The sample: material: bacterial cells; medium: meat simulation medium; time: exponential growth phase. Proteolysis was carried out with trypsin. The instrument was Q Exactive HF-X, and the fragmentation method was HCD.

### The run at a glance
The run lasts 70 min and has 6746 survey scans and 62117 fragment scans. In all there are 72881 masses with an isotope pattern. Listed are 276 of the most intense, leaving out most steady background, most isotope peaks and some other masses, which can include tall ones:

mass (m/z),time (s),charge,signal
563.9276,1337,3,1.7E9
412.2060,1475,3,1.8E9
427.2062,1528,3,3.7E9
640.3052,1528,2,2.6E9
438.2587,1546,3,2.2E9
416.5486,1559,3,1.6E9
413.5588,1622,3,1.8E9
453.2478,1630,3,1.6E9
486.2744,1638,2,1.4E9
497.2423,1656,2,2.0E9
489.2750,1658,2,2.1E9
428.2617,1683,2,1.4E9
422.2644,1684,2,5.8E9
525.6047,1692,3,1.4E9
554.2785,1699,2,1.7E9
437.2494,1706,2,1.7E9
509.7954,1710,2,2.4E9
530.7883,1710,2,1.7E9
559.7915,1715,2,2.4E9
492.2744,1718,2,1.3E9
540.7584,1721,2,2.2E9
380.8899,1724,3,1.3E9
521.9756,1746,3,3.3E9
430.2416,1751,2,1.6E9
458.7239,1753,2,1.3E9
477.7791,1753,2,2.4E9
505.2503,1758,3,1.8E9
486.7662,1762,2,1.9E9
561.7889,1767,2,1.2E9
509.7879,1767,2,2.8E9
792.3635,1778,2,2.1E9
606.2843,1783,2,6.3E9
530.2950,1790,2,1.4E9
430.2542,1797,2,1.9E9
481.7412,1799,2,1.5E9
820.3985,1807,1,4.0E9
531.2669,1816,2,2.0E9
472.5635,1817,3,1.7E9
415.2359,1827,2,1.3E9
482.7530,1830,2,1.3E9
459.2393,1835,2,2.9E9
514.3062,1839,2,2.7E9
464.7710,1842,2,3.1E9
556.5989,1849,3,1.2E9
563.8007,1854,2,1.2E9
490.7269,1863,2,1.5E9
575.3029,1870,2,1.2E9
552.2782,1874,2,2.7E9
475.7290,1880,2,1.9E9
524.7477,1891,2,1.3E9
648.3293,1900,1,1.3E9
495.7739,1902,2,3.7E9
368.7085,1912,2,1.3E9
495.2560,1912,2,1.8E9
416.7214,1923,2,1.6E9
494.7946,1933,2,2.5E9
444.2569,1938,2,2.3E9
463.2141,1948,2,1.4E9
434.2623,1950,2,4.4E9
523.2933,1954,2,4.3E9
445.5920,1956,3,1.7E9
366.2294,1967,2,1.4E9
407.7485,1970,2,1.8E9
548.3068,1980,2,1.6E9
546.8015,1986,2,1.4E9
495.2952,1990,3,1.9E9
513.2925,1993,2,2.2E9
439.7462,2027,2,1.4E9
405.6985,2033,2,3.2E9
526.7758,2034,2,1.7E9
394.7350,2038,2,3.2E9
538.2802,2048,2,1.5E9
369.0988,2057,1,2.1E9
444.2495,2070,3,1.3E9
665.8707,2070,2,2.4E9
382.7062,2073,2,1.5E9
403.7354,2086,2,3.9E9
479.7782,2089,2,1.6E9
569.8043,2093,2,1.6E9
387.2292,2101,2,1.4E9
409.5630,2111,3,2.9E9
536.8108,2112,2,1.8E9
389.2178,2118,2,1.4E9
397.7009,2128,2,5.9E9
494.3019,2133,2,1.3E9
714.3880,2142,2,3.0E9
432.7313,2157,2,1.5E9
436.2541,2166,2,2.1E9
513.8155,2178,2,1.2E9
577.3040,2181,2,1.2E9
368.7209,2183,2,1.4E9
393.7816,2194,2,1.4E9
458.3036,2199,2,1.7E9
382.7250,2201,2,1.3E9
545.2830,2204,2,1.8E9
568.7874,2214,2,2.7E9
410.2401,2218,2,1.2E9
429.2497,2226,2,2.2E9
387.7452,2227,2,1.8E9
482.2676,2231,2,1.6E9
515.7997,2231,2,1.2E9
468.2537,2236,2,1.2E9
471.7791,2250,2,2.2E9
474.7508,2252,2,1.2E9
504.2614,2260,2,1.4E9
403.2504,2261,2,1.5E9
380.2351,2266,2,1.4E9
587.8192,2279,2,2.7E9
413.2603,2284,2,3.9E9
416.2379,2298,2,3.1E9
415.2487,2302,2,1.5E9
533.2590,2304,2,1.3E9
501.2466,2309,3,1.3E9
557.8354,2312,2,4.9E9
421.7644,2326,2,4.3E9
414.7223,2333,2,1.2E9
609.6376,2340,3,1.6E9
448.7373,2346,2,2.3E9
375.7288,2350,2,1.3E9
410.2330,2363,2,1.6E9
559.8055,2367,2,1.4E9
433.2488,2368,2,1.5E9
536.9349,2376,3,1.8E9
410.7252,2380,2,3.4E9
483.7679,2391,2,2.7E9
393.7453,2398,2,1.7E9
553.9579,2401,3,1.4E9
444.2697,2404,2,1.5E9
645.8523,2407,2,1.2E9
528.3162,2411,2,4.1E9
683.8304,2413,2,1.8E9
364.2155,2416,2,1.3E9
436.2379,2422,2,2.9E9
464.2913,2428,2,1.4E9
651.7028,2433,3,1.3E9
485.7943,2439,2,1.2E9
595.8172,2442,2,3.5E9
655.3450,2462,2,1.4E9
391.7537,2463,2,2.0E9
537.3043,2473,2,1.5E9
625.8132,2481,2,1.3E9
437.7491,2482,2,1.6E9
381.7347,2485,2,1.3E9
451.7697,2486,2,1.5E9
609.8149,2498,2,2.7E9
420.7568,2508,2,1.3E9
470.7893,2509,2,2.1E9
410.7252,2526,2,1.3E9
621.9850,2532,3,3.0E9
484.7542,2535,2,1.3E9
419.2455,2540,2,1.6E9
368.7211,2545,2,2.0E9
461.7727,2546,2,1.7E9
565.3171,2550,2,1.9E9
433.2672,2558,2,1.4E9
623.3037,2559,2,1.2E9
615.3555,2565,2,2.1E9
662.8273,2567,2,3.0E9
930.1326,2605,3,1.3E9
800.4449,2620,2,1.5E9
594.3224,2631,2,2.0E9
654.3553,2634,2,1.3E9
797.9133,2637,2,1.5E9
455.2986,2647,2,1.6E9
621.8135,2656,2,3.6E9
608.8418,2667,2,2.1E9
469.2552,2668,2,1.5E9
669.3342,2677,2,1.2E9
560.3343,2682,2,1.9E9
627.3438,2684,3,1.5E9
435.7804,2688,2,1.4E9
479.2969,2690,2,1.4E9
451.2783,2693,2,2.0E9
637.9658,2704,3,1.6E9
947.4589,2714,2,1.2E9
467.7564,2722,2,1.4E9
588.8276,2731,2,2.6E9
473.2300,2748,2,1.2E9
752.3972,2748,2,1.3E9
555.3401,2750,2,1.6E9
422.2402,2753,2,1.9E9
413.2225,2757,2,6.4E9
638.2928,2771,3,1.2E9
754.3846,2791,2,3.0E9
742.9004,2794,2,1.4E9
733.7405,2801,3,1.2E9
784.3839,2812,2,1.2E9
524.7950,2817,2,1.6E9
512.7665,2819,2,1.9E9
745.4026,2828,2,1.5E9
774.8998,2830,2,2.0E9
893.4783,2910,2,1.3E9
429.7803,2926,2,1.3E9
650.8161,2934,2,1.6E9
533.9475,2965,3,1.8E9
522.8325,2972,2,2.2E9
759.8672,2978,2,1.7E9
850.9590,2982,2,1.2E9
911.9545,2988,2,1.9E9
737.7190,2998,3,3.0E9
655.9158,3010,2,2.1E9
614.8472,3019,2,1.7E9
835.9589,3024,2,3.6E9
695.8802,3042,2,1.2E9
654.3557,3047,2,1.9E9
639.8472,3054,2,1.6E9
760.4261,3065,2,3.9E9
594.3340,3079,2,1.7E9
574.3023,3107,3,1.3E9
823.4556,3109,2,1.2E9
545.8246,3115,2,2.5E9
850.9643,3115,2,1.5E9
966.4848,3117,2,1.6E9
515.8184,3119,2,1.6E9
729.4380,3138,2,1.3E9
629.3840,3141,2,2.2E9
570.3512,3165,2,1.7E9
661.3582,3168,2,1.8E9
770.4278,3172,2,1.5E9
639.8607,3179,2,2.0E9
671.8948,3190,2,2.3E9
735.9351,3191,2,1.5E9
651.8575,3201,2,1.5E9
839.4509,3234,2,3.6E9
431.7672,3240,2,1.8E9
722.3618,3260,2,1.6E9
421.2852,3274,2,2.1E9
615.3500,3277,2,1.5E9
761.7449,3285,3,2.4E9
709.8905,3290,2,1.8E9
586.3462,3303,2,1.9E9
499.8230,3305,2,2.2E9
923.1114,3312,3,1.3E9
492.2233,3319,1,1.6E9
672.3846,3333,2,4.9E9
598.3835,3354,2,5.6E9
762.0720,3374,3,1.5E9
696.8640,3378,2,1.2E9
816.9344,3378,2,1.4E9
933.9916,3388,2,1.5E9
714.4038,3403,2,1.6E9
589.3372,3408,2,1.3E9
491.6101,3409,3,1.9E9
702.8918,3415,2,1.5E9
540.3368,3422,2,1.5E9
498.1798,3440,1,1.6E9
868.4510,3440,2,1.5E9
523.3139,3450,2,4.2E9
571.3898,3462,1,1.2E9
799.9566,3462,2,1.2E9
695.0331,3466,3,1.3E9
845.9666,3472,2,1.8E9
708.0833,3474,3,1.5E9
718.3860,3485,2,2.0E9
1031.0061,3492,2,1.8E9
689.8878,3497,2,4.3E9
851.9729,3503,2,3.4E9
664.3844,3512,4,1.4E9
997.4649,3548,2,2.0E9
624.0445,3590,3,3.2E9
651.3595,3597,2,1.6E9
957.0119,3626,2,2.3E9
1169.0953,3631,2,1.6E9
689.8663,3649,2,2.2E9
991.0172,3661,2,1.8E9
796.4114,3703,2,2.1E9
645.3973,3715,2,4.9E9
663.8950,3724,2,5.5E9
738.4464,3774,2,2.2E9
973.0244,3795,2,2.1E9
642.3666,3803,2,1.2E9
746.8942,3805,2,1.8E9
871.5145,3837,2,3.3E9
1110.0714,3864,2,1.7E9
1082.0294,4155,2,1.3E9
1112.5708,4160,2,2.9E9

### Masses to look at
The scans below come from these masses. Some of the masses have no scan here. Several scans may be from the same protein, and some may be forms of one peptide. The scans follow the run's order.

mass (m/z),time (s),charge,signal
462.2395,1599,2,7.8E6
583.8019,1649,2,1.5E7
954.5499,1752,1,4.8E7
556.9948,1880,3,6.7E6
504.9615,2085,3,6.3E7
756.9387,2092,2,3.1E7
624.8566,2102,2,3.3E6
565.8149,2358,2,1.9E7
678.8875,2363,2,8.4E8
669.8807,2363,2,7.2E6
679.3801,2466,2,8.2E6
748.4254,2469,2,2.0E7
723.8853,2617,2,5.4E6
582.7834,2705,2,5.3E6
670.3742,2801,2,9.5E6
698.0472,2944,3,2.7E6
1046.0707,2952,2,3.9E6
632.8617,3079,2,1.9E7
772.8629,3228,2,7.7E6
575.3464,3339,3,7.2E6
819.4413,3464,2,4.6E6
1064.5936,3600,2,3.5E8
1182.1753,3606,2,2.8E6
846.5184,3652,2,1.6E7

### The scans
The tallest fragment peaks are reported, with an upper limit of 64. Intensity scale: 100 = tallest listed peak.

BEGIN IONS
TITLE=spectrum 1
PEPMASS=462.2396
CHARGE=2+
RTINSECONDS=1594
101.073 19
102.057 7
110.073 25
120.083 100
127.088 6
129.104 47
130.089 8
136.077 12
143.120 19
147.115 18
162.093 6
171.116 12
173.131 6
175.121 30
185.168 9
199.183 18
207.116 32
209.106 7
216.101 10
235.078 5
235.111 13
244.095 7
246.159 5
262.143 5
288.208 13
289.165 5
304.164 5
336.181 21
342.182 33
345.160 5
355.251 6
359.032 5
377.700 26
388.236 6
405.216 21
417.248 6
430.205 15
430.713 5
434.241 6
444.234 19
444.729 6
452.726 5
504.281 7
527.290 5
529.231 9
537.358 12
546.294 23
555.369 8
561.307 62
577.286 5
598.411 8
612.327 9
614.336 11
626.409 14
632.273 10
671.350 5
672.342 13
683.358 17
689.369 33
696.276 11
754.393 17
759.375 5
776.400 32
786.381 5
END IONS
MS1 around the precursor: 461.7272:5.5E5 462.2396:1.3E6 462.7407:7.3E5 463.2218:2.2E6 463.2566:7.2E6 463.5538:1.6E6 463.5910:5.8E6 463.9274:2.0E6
Putative IDs:
1. FSQGVTER: 99%
From: Methylenetetrahydrofolate--tRNA-(uracil-5-)-methyltransferase TrmFO (trmFO, A0A7Z8CXJ0)
Assigned peaks:
Imm-F 120.083
y5 561.307
y6 689.369
a2 207.116
y7 776.400
y1 175.121
y6-H2O^2 336.181
y3 405.216
Imm-Q 101.073
b2 235.111
y6-NH3 672.342
int SQ 216.101
y4 504.281
Imm-E 102.057
y2 304.164
y7-NH3 759.375
b3-H2O 345.160
y6-H2O 671.350
Looks chimeric with: GLAHEEIR, 2+, precursor 462.76. Ions: b2 171.116, y2 288.208, y3 417.248, y4 546.294, y5 683.358, y6 754.393

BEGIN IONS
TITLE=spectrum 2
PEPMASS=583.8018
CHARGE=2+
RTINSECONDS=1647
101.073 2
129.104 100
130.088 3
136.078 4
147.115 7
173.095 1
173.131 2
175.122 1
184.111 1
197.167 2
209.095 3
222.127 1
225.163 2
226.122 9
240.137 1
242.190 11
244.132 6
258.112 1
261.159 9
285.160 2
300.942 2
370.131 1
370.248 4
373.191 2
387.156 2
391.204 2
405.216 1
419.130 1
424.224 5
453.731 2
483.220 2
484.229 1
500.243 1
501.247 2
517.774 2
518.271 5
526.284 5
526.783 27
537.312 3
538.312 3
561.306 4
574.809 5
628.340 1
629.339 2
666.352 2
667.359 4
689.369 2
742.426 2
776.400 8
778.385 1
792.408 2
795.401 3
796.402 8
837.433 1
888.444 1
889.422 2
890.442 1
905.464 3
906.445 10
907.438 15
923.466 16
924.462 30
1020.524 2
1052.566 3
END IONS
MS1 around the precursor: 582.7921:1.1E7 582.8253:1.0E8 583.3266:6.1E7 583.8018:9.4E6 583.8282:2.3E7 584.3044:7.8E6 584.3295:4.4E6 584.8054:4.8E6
Relative to scan 1, the neutral mass is about 243.12 Da heavier. Recurring here: scan 1's y1, y3, y5, y6 and y7.
Putative IDs:
1. DKFSQGVTER: 99%
From: Methylenetetrahydrofolate--tRNA-(uracil-5-)-methyltransferase TrmFO (trmFO, A0A7Z8CXJ0)
Assigned peaks:
y8 923.466
y8-NH3 906.445
b2-H2O 226.122
y7 776.400
b2 244.132
y9^2 526.284
y5 561.306
y8-H2O 905.464
b3 391.204
y6 689.369
b3-H2O 373.191
Imm-Q 101.073
y8-NH3^2 453.731
y9-NH3^2 517.774
y1 175.122
y3 405.216

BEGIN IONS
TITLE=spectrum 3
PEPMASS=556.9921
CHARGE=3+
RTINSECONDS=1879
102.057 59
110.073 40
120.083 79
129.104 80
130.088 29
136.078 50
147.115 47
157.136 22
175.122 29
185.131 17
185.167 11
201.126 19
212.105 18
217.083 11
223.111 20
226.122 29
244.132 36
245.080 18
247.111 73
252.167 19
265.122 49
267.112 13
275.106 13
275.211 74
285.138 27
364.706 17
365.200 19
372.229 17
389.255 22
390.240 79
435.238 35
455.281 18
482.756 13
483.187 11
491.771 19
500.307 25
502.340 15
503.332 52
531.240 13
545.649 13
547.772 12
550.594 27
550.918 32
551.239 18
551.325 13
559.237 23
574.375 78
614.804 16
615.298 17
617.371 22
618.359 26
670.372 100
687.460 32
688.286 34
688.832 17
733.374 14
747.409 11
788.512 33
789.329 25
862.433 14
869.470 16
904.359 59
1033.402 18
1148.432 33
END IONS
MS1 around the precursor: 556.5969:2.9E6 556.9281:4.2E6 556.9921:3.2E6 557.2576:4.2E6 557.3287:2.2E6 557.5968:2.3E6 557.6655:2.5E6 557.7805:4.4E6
Putative IDs:
1. RQAVTNPNTIASIKR: 90%
From: Chaperone protein DnaK (dnaK, A0A7Z8G4H6)
Assigned peaks:
b6 670.372
y5 574.375
y4 503.332
y7 788.512
y6 687.460
y1 175.122
y9^2 500.307
b9^2 491.771
y4^2 252.167
b4 455.281
precursor-NH3^3 551.325
b9-H2O^2 482.756

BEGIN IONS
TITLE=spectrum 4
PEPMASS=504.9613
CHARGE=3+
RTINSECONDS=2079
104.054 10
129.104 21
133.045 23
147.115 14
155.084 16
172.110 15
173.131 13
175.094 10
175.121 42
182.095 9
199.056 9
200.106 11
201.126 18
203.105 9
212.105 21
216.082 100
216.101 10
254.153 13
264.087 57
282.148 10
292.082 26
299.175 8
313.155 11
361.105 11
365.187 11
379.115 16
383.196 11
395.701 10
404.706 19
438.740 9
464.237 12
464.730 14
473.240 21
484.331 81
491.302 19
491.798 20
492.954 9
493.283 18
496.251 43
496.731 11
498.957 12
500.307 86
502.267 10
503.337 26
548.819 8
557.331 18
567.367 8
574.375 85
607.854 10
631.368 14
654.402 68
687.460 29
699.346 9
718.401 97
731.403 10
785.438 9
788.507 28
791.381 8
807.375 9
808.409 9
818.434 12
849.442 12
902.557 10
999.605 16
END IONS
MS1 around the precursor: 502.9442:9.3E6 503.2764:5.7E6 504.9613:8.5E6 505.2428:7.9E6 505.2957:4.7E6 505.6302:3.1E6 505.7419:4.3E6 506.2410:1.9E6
Relative to scan 3, this peptide measures about 156.09 Da lighter. Recurring here: scan 3's y1, y4, y5, y6, y7 and y9^2.
Putative IDs:
1. QAVTNPNTIASIKR: 99%
From: Chaperone protein DnaK (dnaK, A0A7Z8G4H6)
Assigned peaks:
y9^2 500.307
y5 574.375
y1 175.121
y6 687.460
y7 788.507
y4 503.337
y9-NH3^2 491.798
y9-H2O^2 491.302
y10^2 557.331
y9 999.605
a2 172.110
precursor-H2O^3 498.957
b2 200.106
int TNP 313.155
b4-NH3 383.196
b3-NH3 282.148
y8 902.557
y11^2 607.854
b8-H2O 808.409
b2-H2O 182.095
y10-NH3^2 548.819
b3 299.175
Looks chimeric with: C[+57.0215]MSM[+15.9949]PLVR, 2+, precursor 505.24. Ions: b2 292.082, b3 379.115, y4 484.331, y5 631.368, y6 718.401, y7 849.442

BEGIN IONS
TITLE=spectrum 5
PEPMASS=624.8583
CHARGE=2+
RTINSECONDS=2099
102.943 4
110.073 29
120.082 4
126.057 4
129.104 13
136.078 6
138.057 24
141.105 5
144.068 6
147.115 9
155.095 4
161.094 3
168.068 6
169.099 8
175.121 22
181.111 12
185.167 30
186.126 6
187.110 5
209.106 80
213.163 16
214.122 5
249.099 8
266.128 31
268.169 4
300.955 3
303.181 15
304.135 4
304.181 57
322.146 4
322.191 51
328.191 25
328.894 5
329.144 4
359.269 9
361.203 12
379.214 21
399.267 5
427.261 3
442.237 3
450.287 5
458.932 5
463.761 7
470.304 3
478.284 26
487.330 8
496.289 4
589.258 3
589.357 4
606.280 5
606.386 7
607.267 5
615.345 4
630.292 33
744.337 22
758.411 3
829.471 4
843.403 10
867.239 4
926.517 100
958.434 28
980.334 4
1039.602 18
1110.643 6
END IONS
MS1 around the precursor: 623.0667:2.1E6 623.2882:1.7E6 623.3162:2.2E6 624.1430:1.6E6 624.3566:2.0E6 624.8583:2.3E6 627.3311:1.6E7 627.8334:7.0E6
Putative IDs:
1. HAIPAGGALAVDR at M+1: 80%
From: Methylenetetrahydrofolate--tRNA-(uracil-5-)-methyltransferase TrmFO (trmFO, A0A7Z8CXJ0), if the peptide is right
Assigned peaks:
y10 926.517
b2 209.106
b3-H2O 304.181
b3 322.191
Imm-H 110.073
y1 175.121
y11 1039.602
a2 181.111
int PA 169.099
y10^2 463.761
y12 1110.643
int PA-CO 141.105
y9 829.471
precursor-H2O^2 615.345

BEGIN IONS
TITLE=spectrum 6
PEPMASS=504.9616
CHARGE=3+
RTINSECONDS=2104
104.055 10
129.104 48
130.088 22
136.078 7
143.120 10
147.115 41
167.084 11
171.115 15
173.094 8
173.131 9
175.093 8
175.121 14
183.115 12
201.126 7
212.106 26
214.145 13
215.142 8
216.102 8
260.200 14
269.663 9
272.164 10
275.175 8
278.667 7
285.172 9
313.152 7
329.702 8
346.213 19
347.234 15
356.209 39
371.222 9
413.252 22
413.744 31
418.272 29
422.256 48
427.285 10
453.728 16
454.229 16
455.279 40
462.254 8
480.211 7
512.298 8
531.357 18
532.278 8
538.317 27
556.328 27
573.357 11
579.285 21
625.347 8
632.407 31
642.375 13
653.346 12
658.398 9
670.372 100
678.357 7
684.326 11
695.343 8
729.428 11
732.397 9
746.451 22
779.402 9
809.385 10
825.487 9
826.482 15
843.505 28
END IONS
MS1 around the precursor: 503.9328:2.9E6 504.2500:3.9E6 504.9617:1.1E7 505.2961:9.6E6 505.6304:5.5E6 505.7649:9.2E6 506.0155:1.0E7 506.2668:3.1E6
Relative to scan 3, this peptide measures about 156.09 Da lighter. Recurring here: scan 3's b4 and b6. Shifted by that mass, divided by the ion's charge: that scan's y4 to 347.234 (y3 here), y6 to 531.357 (y5 here), y7 to 632.407 (y6 here), y9^2 to 422.256 (y8^2 here).
Putative IDs:
1. RQAVTNPNTIASIK: 99%
From: Chaperone protein DnaK (dnaK, A0A7Z8G4H6)
Assigned peaks:
b6 670.372
y1-H2O 129.104
y8^2 422.256
y1 147.115
b4 455.279
b3 356.209
y6 632.407
y8-NH3^2 413.744
y4 418.272
y8 843.505
b5 556.328
b5-H2O 538.317
int NP 212.106
y7 746.451
y8-H2O^2 413.252
y1-NH3 130.088
y5 531.357
int AV 171.115
y3 347.234
y8-NH3 826.482
y2 260.200
a6 642.375
b6-NH3 653.346
y7-NH3 729.428
a4 427.285
int AVT 272.164
int AV-CO 143.120
b5-H2O^2 269.663
b2 285.172
y8-H2O 825.487
int TN 216.102
int TI 215.142
y4-NH3^2 201.126
b5^2 278.667

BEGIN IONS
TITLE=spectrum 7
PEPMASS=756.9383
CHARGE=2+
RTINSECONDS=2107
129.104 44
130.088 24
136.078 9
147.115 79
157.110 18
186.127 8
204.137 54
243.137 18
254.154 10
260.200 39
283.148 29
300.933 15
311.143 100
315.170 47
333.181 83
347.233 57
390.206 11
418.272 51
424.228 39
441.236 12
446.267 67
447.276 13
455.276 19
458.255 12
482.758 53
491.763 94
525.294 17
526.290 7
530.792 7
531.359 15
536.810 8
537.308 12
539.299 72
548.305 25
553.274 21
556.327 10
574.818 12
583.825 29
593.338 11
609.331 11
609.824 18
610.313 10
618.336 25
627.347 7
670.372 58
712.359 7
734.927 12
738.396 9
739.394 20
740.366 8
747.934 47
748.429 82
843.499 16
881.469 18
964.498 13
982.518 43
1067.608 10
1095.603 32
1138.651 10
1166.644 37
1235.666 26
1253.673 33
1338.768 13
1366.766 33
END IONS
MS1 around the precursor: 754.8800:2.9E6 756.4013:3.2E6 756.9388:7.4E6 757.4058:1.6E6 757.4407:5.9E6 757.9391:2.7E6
Same neutral mass as scan 6, in a different charge state and at about the same time. Shared peaks include that scan's b5, b6, y1, y2, y3, y4, y5 and y8.
Putative IDs:
1. RQAVTNPNTIASIK: 99%
From: Chaperone protein DnaK (dnaK, A0A7Z8G4H6)
Assigned peaks:
b9^2 491.763
precursor-NH3^2 748.429
y1 147.115
b5-NH3 539.299
b6 670.372
y3 347.233
b9-H2O^2 482.758
y4 418.272
precursor-H2O^2 747.934
int VTN 315.170
y1-H2O 129.104
b9 982.518
y2 260.200
b11 1166.644
b13 1366.766
b12 1253.673
b10 1095.603
b11^2 583.825
b12-H2O 1235.666
b10^2 548.305
b12-H2O^2 618.336
y1-NH3 130.088
b4 455.276
b8 881.469
y8 843.499
y5 531.359
a13 1338.768
b11-H2O^2 574.818
b8^2 441.236
b5 556.327
a10 1067.608
a11 1138.651
b12^2 627.347

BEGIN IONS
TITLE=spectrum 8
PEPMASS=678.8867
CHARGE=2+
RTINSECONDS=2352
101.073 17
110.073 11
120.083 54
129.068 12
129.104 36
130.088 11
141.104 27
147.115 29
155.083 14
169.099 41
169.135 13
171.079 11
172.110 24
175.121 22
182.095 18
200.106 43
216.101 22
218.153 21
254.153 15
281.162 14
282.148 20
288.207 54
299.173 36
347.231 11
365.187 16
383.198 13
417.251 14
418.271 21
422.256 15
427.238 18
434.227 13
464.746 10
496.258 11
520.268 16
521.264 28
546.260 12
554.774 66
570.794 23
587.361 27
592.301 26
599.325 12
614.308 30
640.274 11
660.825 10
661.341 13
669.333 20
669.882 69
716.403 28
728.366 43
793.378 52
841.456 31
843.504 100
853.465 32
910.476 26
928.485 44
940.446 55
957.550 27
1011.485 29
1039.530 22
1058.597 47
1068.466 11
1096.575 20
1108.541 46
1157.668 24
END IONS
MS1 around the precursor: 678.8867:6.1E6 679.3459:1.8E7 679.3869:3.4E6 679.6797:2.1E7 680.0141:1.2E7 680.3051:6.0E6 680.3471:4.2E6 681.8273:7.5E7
Relative to scan 7, this peptide measures about 156.10 Da lighter. Recurring here: scan 7's y1, y3, y4 and y8. Moved by the same mass: that scan's b4 to 299.173 (b3 here).
Putative IDs:
1. QAVTNPNTIASIK: 99%
From: Chaperone protein DnaK (dnaK, A0A7Z8G4H6)
Assigned peaks:
y8 843.504
precursor-H2O^2 669.882
y10 1058.597
b2 200.106
y1-H2O 129.104
b3 299.173
y1 147.115
y9 957.550
y11 1157.668
a2 172.110
y4 418.271
b3-NH3 282.148
b2-H2O 182.095
a1 101.073
y8^2 422.256
b3-H2O 281.162
b4-NH3 383.198
y3 347.231
b5-H2O 496.258
y1-NH3 130.088

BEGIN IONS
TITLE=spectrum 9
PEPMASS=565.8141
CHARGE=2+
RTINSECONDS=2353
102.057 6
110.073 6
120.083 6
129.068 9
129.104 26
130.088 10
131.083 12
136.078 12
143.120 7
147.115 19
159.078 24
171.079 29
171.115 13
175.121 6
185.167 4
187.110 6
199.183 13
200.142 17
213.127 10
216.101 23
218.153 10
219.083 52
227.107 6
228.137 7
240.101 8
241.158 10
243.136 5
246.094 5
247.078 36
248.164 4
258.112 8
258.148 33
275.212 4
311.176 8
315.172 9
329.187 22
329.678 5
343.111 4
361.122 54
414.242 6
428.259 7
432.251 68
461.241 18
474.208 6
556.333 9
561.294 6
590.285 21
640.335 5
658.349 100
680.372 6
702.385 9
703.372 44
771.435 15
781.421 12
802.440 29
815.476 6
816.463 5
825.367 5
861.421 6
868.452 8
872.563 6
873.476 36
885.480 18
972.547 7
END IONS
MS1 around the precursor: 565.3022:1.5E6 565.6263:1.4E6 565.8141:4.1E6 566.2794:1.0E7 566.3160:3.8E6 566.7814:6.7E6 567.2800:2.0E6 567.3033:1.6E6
Putative IDs:
1. SAVAVLEGGEAK: 99%
From: Chaperone protein DnaK (dnaK, A0A7Z8G4H6)
Assigned peaks:
y7 703.372
y9 873.476
b3 258.148
y8 802.440
y1-H2O 129.104
b2 159.078
b4 329.187
y6 590.285
y1 147.115
y5 461.241
y2-H2O 200.142
a2 131.083
y1-NH3 130.088
y2 218.153
int GEA-H2O 240.101
b4-H2O 311.176
int GEA 258.112
y10 972.547
b5 428.259
Imm-E 102.057

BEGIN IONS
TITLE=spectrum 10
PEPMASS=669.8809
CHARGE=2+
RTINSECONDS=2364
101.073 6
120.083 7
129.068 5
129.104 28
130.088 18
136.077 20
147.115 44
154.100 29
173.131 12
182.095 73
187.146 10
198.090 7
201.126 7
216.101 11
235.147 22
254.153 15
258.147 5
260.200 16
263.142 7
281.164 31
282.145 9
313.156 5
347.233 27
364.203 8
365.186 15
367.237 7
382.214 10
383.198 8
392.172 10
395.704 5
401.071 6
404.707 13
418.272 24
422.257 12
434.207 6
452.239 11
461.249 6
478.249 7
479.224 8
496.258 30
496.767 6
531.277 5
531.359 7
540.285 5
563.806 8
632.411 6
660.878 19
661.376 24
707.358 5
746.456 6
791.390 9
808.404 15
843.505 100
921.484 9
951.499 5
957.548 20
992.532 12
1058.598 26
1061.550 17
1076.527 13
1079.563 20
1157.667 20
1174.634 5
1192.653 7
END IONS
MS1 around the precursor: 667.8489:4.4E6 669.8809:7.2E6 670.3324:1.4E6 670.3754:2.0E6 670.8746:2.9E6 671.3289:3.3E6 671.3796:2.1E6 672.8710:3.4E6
Putative IDs: unassigned

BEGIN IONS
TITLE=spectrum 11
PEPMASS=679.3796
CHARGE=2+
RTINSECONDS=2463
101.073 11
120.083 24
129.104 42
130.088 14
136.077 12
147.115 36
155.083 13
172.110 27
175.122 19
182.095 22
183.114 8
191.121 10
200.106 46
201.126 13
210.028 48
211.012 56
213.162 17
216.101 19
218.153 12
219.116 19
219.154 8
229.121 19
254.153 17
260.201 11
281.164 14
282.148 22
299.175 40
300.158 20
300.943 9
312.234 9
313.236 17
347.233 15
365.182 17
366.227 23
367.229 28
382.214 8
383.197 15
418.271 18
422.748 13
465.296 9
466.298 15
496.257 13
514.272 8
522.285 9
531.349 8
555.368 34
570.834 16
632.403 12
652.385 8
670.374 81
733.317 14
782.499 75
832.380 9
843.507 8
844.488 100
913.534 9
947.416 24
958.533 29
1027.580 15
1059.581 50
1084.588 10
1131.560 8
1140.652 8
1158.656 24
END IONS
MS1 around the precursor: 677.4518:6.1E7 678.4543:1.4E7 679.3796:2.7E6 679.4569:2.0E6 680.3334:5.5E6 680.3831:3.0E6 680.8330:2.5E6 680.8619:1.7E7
Relative to scan 8, this peptide measures about 0.99 Da heavier. The peaks in common include that scan's b2, b3, y1, y3 and y4. Moved by the same mass, divided by the ion's charge: scan 8's y8 to 844.488, y8^2 to 422.748, y9 to 958.533, y10 to 1059.581, y11 to 1158.656.
Putative IDs:
1. QAVTNPN[+0.9840]TIASIK: 98%
From: Chaperone protein DnaK (dnaK, A0A7Z8G4H6)
Assigned peaks:
y8 844.488
precursor-H2O^2 670.374
y10 1059.581
b2 200.106
y1-H2O 129.104
b3 299.175
y1 147.115
y9 958.533
a2 172.110
y11 1158.656
b3-NH3 282.148
b2-H2O 182.095
int TN 216.101
y4 418.271
b4-NH3 383.197
y3 347.233
y1-NH3 130.088
b3-H2O 281.164
int VT 201.126
y8^2 422.748
b5-H2O 496.257
y6 632.403
a1 101.073
y2 260.201
y11-H2O 1140.652
int VT-H2O 183.114
b4-H2O 382.214
b5 514.272

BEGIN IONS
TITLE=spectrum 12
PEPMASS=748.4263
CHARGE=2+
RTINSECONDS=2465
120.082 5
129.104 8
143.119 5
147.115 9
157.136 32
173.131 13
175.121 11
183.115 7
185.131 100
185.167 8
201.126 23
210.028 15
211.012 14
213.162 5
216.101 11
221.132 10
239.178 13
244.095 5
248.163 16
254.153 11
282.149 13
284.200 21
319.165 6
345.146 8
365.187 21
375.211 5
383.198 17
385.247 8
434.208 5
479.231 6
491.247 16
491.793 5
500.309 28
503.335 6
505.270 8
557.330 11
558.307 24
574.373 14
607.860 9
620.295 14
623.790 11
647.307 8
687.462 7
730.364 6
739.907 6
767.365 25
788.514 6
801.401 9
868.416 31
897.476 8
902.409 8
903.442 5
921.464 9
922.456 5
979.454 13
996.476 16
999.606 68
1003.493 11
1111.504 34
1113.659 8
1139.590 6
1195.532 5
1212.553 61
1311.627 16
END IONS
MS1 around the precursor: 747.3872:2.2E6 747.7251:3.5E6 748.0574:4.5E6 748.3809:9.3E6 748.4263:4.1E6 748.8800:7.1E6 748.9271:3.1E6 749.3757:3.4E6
Against scan 4, this peptide measures about 17.02 Da lighter. Recurring here: scan 4's y4, y5, y6, y7, y9, y9^2, y10^2 and y11^2. Shifted by that mass: scan 4's b3 to 282.149.
Putative IDs:
1. [-17.0265]-QAVTNPNTIASIKR: 99%
From: Chaperone protein DnaK (dnaK, A0A7Z8G4H6)
Assigned peaks:
y9 999.606
y9^2 500.309
b4-H2O 365.187
b4 383.198
y5 574.373
b3 282.149
y10^2 557.330
a3 254.153
y1 175.121
y11^2 607.860
y10 1113.659
int IASI 385.247
y6 687.462
y7 788.514
b5-H2O 479.231
precursor-NH3^2 739.907
y4 503.335
y9-NH3^2 491.793

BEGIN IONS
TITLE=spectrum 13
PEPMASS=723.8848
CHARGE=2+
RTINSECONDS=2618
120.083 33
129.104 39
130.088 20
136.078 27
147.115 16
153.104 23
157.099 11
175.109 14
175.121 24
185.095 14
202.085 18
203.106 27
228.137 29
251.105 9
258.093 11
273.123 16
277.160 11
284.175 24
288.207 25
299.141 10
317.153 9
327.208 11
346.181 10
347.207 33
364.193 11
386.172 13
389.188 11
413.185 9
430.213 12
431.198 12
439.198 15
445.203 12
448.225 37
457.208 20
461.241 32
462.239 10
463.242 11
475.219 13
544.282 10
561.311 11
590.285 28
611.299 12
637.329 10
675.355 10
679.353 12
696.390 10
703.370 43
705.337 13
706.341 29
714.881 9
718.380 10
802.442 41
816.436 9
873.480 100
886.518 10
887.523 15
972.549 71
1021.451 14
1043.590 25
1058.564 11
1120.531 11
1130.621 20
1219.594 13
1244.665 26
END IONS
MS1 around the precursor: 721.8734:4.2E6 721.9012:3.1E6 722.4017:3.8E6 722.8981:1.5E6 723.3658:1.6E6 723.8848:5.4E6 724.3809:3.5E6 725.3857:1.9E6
Compared with scan 9, the neutral mass is about 316.14 Da heavier. Shared peaks include that scan's y1, y5, y6, y7, y8, y9 and y10. Shifted by that mass: scan 9's b2 to 475.219 (b5 here).
Putative IDs:
1. TTNSAVAVLEGGEAK: 99%
From: Chaperone protein DnaK (dnaK, A0A7Z8G4H6)
Assigned peaks:
y9 873.480
y10 972.549
y7 703.370
y8 802.442
y1-H2O 129.104
y5 461.241
y6 590.285
b2 203.106
y13 1244.665
y11 1043.590
y12 1130.621
y1-NH3 130.088
b5-H2O 457.208
int NS 202.085
y1 147.115
int NSA 273.123
b2-H2O 185.095
a2 175.109
b4-H2O 386.172
b5 475.219
b3-H2O 299.141
precursor-H2O^2 714.881
b3 317.153

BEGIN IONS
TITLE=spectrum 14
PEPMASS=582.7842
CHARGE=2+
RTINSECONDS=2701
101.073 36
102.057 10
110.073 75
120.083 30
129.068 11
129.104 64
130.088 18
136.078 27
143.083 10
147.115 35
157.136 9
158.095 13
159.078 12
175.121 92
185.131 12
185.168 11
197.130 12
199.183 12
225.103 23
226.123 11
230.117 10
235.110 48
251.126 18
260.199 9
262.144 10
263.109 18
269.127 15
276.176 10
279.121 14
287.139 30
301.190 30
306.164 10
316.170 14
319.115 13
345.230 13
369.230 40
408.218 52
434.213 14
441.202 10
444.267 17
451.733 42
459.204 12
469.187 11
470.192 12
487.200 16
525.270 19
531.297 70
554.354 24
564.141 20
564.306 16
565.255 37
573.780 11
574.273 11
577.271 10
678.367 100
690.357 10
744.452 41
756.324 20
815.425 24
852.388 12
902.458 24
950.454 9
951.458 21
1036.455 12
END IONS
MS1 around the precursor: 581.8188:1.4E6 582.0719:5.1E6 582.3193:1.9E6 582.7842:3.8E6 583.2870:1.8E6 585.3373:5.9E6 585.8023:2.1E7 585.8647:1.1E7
Putative IDs:
1. DFSHFGELGR: 99%
From: Redox-sensing transcriptional repressor Rex (rex, A0A5F0N036)
Assigned peaks:
y6 678.367
y1 175.121
Imm-H 110.073
y5 531.297
y7^2 408.218
a2 235.110
y8^2 451.733
Imm-F 120.083
y8 902.458
y7 815.425
int SH 225.103
y9^2 525.270
b2 263.109
b4 487.200
y3 345.230
y1-NH3 158.095
a4 459.204
b4-H2O 469.187
precursor-H2O^2 573.780
precursor-NH3^2 574.273
Imm-E 102.057

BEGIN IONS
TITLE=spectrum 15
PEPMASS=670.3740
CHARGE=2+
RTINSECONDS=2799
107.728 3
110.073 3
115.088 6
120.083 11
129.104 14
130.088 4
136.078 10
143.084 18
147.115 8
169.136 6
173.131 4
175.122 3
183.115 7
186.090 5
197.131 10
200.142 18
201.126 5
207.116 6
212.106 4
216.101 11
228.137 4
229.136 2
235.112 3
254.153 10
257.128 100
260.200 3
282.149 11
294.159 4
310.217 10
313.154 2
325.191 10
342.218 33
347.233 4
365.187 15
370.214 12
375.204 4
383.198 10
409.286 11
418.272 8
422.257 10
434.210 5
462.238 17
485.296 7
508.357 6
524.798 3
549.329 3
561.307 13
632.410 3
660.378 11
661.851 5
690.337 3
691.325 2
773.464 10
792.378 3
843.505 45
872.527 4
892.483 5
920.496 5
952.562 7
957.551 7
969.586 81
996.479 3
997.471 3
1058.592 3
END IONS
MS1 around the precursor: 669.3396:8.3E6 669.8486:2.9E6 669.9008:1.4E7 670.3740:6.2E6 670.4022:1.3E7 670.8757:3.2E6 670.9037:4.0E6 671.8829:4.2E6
Relative to scan 8, this peptide measures about 17.03 Da lighter. Recurring here: that scan's y1, y3, y4, y8, y8^2, y9 and y10. Shifted by that mass: that scan's b3 to 282.149.
Putative IDs:
1. [-17.0265]-QAVTNPNTIASIK: 99%
From: Chaperone protein DnaK (dnaK, A0A7Z8G4H6)
Assigned peaks:
y8 843.505
b4-H2O 365.187
y1-H2O 129.104
b3 282.149
y8^2 422.257
a3 254.153
b4 383.198
y1 147.115
y4 418.272
y9 957.551
y3 347.233
y1-NH3 130.088
y6 632.410
y2 260.200
y10 1058.592
int TNP 313.154
Looks chimeric with: AANIPVIVVSNNK, 2+, precursor 669.90. Ions: b2 143.084, b3 257.128, b4 370.214, y3 375.204, y4 462.238, y5 561.307, y6 660.378, y7 773.464, y8 872.527, y9 969.586

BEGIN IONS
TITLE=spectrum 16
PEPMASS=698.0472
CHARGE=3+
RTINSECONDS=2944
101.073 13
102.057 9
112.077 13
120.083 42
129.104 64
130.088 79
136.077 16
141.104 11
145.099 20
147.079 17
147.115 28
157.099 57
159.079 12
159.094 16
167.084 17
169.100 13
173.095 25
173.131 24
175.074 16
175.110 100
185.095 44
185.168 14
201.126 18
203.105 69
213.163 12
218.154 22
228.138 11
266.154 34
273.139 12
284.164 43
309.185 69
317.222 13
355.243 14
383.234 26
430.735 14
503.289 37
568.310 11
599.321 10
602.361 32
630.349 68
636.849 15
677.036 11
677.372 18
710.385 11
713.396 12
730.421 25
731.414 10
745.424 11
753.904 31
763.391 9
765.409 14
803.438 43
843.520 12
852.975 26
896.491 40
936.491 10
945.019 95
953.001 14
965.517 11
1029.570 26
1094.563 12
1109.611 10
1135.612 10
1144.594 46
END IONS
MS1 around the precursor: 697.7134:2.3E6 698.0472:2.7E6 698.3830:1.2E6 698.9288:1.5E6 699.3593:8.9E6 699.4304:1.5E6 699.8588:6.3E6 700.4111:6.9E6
Putative IDs:
1. TTPSVVSFKN[+0.9840]GEIQVGEVAK at M+1: 90%
From: Chaperone protein DnaK (dnaK, A0A7Z8G4H6)
Assigned peaks:
a2 175.110
y18^2 945.019
y1-NH3 130.088
b2 203.105
y18^3 630.349
y1-H2O 129.104
int VG 157.099
y11 1144.594
b2-H2O 185.095
y15^2 803.438
int PSV 284.164
Imm-F 120.083
y17^2 896.491
y5 503.289
int PSV-H2O 266.154
y6 602.361
y14^2 753.904
y1 147.115
y10 1029.570
int PSVV 383.234
y16^2 852.975
y7 730.421
y2 218.154
y2-NH3 201.126
y12^2 636.849
Imm-Q 101.073
y3 317.222
y7-NH3 713.396
y13^2 710.385
int QV 228.138
Imm-E 102.057

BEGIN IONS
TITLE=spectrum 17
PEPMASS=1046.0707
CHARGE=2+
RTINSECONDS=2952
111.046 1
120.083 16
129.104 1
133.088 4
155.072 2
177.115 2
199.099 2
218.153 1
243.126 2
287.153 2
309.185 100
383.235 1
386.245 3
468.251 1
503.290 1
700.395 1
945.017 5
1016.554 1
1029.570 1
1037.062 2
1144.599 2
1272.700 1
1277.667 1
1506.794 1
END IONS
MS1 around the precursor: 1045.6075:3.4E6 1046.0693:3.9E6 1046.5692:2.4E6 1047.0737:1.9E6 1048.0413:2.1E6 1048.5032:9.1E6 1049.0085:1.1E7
Putative IDs:
1. TTPSVVSFKN[+0.9840]GEIQVGEVAK: 90%
From: Chaperone protein DnaK (dnaK, A0A7Z8G4H6)
Assigned peaks:
Imm-F 120.083
y18^2 945.017
y11 1144.599
precursor-H2O^2 1037.062
y14 1506.794
y10 1029.570
y1-H2O 129.104
y2 218.153
y5 503.290
y12 1272.700
int PSVV 383.235
b5-H2O 468.251

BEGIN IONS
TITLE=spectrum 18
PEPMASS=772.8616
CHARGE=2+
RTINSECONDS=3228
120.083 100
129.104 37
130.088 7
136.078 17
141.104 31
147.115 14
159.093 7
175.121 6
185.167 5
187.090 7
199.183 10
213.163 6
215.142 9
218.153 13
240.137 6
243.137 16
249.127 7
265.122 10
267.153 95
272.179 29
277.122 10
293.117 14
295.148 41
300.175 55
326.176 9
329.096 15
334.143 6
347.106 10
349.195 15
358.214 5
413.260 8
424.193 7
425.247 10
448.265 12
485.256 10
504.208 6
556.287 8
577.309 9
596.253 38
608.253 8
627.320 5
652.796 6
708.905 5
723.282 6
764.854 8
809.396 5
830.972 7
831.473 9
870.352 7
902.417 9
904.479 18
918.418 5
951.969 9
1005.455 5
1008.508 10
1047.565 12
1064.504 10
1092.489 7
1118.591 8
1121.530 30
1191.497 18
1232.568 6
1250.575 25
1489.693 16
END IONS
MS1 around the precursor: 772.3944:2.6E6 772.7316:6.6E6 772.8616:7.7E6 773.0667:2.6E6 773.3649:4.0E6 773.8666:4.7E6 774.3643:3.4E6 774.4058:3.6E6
Putative IDs:
1. FFEGC[+57.0215]MPVEVMAK: 99%
From: Methylenetetrahydrofolate--tRNA-(uracil-5-)-methyltransferase TrmFO (trmFO, A0A7Z8CXJ0)
Assigned peaks:
Imm-F 120.083
a2 267.153
b2 295.148
y1-H2O 129.104
y10 1121.530
y11 1250.575
y8 904.479
y3 349.195
int EGC[+57.0215]-H2O 329.096
y1 147.115
y2 218.153
y4 448.265
int FE 277.122
y9 1064.504
int PVEV 425.247
int EGC[+57.0215] 347.106
y5 577.309
int PVE 326.176
int PVEVM 556.287
int FE-CO 249.127
b3 424.193
y1-NH3 130.088
int FEG 334.143
y11-H2O 1232.568

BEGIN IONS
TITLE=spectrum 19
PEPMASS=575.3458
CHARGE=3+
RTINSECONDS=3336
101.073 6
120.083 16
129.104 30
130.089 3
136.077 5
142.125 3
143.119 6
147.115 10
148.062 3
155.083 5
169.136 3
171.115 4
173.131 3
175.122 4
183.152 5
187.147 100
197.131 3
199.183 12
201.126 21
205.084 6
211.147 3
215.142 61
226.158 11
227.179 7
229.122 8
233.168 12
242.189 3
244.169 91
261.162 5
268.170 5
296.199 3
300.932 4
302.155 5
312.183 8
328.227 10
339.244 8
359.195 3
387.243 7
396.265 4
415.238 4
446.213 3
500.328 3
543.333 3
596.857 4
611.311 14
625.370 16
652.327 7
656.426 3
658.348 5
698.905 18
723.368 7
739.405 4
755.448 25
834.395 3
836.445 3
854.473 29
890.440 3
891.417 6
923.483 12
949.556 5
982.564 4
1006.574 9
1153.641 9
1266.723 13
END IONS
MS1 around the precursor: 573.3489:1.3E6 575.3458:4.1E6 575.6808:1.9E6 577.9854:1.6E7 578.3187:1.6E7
Putative IDs:
1. TLLFGPLKPVGLEDPK: 99%
From: Methylenetetrahydrofolate--tRNA-(uracil-5-)-methyltransferase TrmFO (trmFO, A0A7Z8CXJ0)
Assigned peaks:
a2 187.147
y2 244.169
b2 215.142
y1-H2O 129.104
y8 854.473
y14^2 755.448
y13^2 698.905
y12^2 625.370
Imm-F 120.083
int PVGLED 611.311
int LF-CO 233.168
int LL-CO 199.183
y2-H2O 226.158
b3 328.227
y1 147.115
int PLK 339.244
int LL 227.179
int GL-CO 143.119
y6 658.348
int GPL 268.170
int GP 155.083
int LF 261.162
int PL-CO 183.152
int FGP 302.155
int GPLK 396.265
y11^2 596.857
y9 982.564
y7-H2O 739.405
int LFGP 415.238
int GL 171.115
int LK 242.189
y1-NH3 130.089
b2-H2O 197.131
int PL 211.147
y3 359.195

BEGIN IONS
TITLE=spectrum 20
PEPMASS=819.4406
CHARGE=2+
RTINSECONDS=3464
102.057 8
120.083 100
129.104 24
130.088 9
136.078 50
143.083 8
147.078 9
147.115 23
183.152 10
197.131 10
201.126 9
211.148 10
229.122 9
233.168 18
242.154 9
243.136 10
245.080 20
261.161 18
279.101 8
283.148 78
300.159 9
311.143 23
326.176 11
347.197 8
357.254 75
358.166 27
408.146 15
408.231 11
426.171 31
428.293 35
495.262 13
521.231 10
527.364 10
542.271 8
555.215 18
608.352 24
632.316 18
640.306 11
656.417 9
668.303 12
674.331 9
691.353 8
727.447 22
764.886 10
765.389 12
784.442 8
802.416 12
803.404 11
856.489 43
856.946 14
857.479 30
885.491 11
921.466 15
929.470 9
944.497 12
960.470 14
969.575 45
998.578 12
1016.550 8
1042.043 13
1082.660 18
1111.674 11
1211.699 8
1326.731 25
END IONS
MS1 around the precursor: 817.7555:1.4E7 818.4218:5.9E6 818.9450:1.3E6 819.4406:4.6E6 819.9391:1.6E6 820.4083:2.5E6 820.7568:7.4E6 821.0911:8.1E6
Putative IDs:
1. FYDELIEAEVAPLK at M+1: 99%
From: Methylenetetrahydrofolate--tRNA-(uracil-5-)-methyltransferase TrmFO (trmFO, A0A7Z8CXJ0)
Assigned peaks:
Imm-F 120.083
a2 283.148
y3 357.254
Imm-Y 136.078
y9 969.575
y8 856.489
y4 428.293
b3 426.171
int DEL 358.166
y12 1326.731
y1-H2O 129.104
b2 311.143
y1 147.115
y7 727.447
int DE 245.080
b4 555.215
y10 1082.660
int YDE 408.146
b5 668.303
a5 640.306
int YDEL 521.231
int EL 243.136
y5 527.364
int PL-CO 183.152
int PL 211.148
int EV-CO 201.126
int EV 229.122
int AEV 300.159
y1-NH3 130.088
int YD 279.101
y11 1211.699
Imm-E 102.057

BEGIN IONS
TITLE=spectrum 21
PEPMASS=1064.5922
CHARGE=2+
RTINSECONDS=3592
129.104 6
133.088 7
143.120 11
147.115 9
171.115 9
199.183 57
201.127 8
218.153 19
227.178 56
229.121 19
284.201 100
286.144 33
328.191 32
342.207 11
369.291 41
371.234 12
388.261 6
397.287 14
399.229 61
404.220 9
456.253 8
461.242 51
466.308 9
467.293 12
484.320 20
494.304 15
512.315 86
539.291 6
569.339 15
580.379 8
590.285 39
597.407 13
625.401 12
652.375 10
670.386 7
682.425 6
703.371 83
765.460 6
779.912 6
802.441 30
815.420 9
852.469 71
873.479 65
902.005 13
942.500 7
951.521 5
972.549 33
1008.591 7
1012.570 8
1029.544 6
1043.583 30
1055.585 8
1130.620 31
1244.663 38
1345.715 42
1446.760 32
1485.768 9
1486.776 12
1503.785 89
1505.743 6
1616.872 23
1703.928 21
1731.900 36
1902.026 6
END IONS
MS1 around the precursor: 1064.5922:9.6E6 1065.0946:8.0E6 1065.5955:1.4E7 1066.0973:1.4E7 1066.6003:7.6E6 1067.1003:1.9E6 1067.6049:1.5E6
Against scan 13, this peptide measures about 681.41 Da heavier. Recurring here: that scan's y6, y7, y8, y9, y10, y11, y12 and y13.
Putative IDs:
1. IIGIDLGTTNSAVAVLEGGEAK: 99%
From: Chaperone protein DnaK (dnaK, A0A7Z8G4H6)
Assigned peaks:
b3 284.201
y16 1503.785
b5 512.315
y7 703.371
y9 873.479
int IGID 399.229
a2 199.183
b2 227.178
y5 461.242
y14 1345.715
a4 369.291
y6 590.285
y13 1244.663
y18 1731.900
y10 972.549
int GID 286.144
y15 1446.760
y12 1130.620
y8 802.441
y11 1043.583
y17 1616.872
a5 484.320
int ID 229.121
y2 218.153
b5-H2O 494.304
b4 397.287
a6 597.407
y16-H2O+i 1486.776
b6 625.401
int IG-CO 143.120
int IDL 342.207
int IG 171.115
y16-H2O 1485.768
y4 404.220
y1 147.115
precursor-H2O^2 1055.585
y2-NH3 201.127
y20-H2O^2 942.500
b8-H2O 765.460
b7 682.425
y1-H2O 129.104

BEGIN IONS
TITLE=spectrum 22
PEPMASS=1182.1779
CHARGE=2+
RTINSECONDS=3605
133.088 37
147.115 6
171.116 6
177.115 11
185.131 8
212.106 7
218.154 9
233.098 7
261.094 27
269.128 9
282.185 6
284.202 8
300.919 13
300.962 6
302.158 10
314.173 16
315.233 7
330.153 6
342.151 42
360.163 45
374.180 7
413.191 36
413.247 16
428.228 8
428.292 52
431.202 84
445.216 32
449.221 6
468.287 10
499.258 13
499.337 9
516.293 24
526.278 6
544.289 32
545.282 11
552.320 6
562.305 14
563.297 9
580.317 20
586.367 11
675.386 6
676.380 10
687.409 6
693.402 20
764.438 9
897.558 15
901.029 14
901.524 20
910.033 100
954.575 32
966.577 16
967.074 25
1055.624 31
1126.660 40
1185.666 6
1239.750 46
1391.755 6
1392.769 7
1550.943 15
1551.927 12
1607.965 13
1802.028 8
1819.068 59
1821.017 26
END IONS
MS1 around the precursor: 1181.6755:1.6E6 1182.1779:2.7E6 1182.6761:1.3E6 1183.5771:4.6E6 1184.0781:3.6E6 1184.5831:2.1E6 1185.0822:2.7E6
Putative IDs:
1. EMVALPNGPTIIATGPLTSAPLAK at M+1: 99%
From: Methylenetetrahydrofolate--tRNA-(uracil-5-)-methyltransferase TrmFO (trmFO, A0A7Z8CXJ0)
Assigned peaks:
y19^2 910.033
b4 431.202
y19 1819.068
y4 428.292
y13 1239.750
b3 360.163
b3-H2O 342.151
y12 1126.660
b4-H2O 413.191
y10 954.575
b5 544.289
y11 1055.624
b2 261.094
y20^2+i 967.074
a5 516.293
int PNGPTI 580.317
y19-NH3^2 901.524
y20^2 966.577
y16 1550.943
y9 897.558
y19-H2O^2 901.029
y17 1607.965
y6 586.367
int MVA 302.158
y2 218.154
y5 499.337
int PNG 269.128
int VAL 284.202
int AL 185.131
y19-NH3 1802.028
int PN 212.106
b14-NH3+i 1392.769
a2 233.098
int VA 171.116
y7 687.409
b14-NH3 1391.755
y1 147.115
int ALP 282.185
b5-H2O 526.278

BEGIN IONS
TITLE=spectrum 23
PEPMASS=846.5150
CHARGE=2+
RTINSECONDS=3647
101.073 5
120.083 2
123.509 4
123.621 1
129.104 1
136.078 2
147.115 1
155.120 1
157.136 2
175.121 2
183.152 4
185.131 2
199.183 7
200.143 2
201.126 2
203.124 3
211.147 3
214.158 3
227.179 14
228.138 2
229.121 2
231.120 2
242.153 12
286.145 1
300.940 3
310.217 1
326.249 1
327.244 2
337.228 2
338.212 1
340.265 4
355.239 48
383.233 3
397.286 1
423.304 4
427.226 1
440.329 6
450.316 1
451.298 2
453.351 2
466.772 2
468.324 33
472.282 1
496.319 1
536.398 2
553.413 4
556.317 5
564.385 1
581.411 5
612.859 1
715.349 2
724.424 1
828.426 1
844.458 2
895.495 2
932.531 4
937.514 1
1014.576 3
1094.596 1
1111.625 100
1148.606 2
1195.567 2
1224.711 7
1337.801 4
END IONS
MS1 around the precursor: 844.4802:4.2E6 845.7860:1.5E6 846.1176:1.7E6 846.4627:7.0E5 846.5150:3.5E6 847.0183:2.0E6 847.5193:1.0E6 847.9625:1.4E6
Putative IDs:
1. ILQLIPGLEQAEIVR: 99%
From: Methylenetetrahydrofolate--tRNA-(uracil-5-)-methyltransferase TrmFO (trmFO, A0A7Z8CXJ0)
Assigned peaks:
y10 1111.625
b3 355.239
b4 468.324
b2 227.179
int LQ 242.153
y11 1224.711
a2 199.183
a4 440.329
Imm-Q 101.073
b5 581.411
y10^2 556.317
int IP-CO 183.152
y12 1337.801
a5 553.413
int IP 211.147
y9 1014.576
int LQ-CO 214.158
b4-NH3 451.298
y7 844.458
a3 327.244
y1 175.121
b3-H2O 337.228
b3-NH3 338.212
y10-NH3 1094.596
y11^2 612.859
b4-H2O 450.316
y13-H2O^2 724.424
b5-NH3 564.385

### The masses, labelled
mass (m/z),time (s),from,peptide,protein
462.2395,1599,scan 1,FSQGVTER,trmFO
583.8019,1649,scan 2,DKFSQGVTER,trmFO
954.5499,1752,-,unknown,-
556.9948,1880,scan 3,RQAVTNPNTIASIKR,dnaK
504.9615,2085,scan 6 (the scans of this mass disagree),RQAVTNPNTIASIK,dnaK
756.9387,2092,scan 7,RQAVTNPNTIASIK,dnaK
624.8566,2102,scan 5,HAIPAGGALAVDR at M+1 (uncertain),"trmFO, if the peptide is right"
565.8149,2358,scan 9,SAVAVLEGGEAK,dnaK
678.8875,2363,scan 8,QAVTNPNTIASIK,dnaK
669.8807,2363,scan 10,unknown,-
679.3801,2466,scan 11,QAVTNPN[+0.9840]TIASIK,dnaK
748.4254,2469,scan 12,[-17.0265]-QAVTNPNTIASIKR,dnaK
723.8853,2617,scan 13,TTNSAVAVLEGGEAK,dnaK
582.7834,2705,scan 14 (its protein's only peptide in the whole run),DFSHFGELGR,rex (rests on one peptide)
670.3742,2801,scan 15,[-17.0265]-QAVTNPNTIASIK,dnaK
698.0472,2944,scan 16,TTPSVVSFKN[+0.9840]GEIQVGEVAK at M+1,dnaK
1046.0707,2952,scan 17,TTPSVVSFKN[+0.9840]GEIQVGEVAK,dnaK
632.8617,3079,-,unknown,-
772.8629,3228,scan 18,FFEGC[+57.0215]MPVEVMAK,trmFO
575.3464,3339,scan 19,TLLFGPLKPVGLEDPK,trmFO
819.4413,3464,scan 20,FYDELIEAEVAPLK at M+1,trmFO
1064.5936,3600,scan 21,IIGIDLGTTNSAVAVLEGGEAK,dnaK
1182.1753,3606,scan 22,EMVALPNGPTIIATGPLTSAPLAK at M+1,trmFO
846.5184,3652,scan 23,ILQLIPGLEQAEIVR,trmFO

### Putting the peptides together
- Scans 1, 2, 18, 19, 20, 22 and 23: 7 peptides of Methylenetetrahydrofolate--tRNA-(uracil-5-)-methyltransferase TrmFO (trmFO, A0A7Z8CXJ0). These scans cover residues 101-110, 123-146, 203-216, 223-235, 240-255 and 293-307 of its 440 residues. Scan 5 may belong here too.
- Scans 3, 4, 6, 7, 8, 9, 11, 12, 13, 15, 16, 17 and 21: 8 peptides of Chaperone protein DnaK (dnaK, A0A7Z8G4H6). These scans cover residues 4-25 and 35-69 of its 608 residues.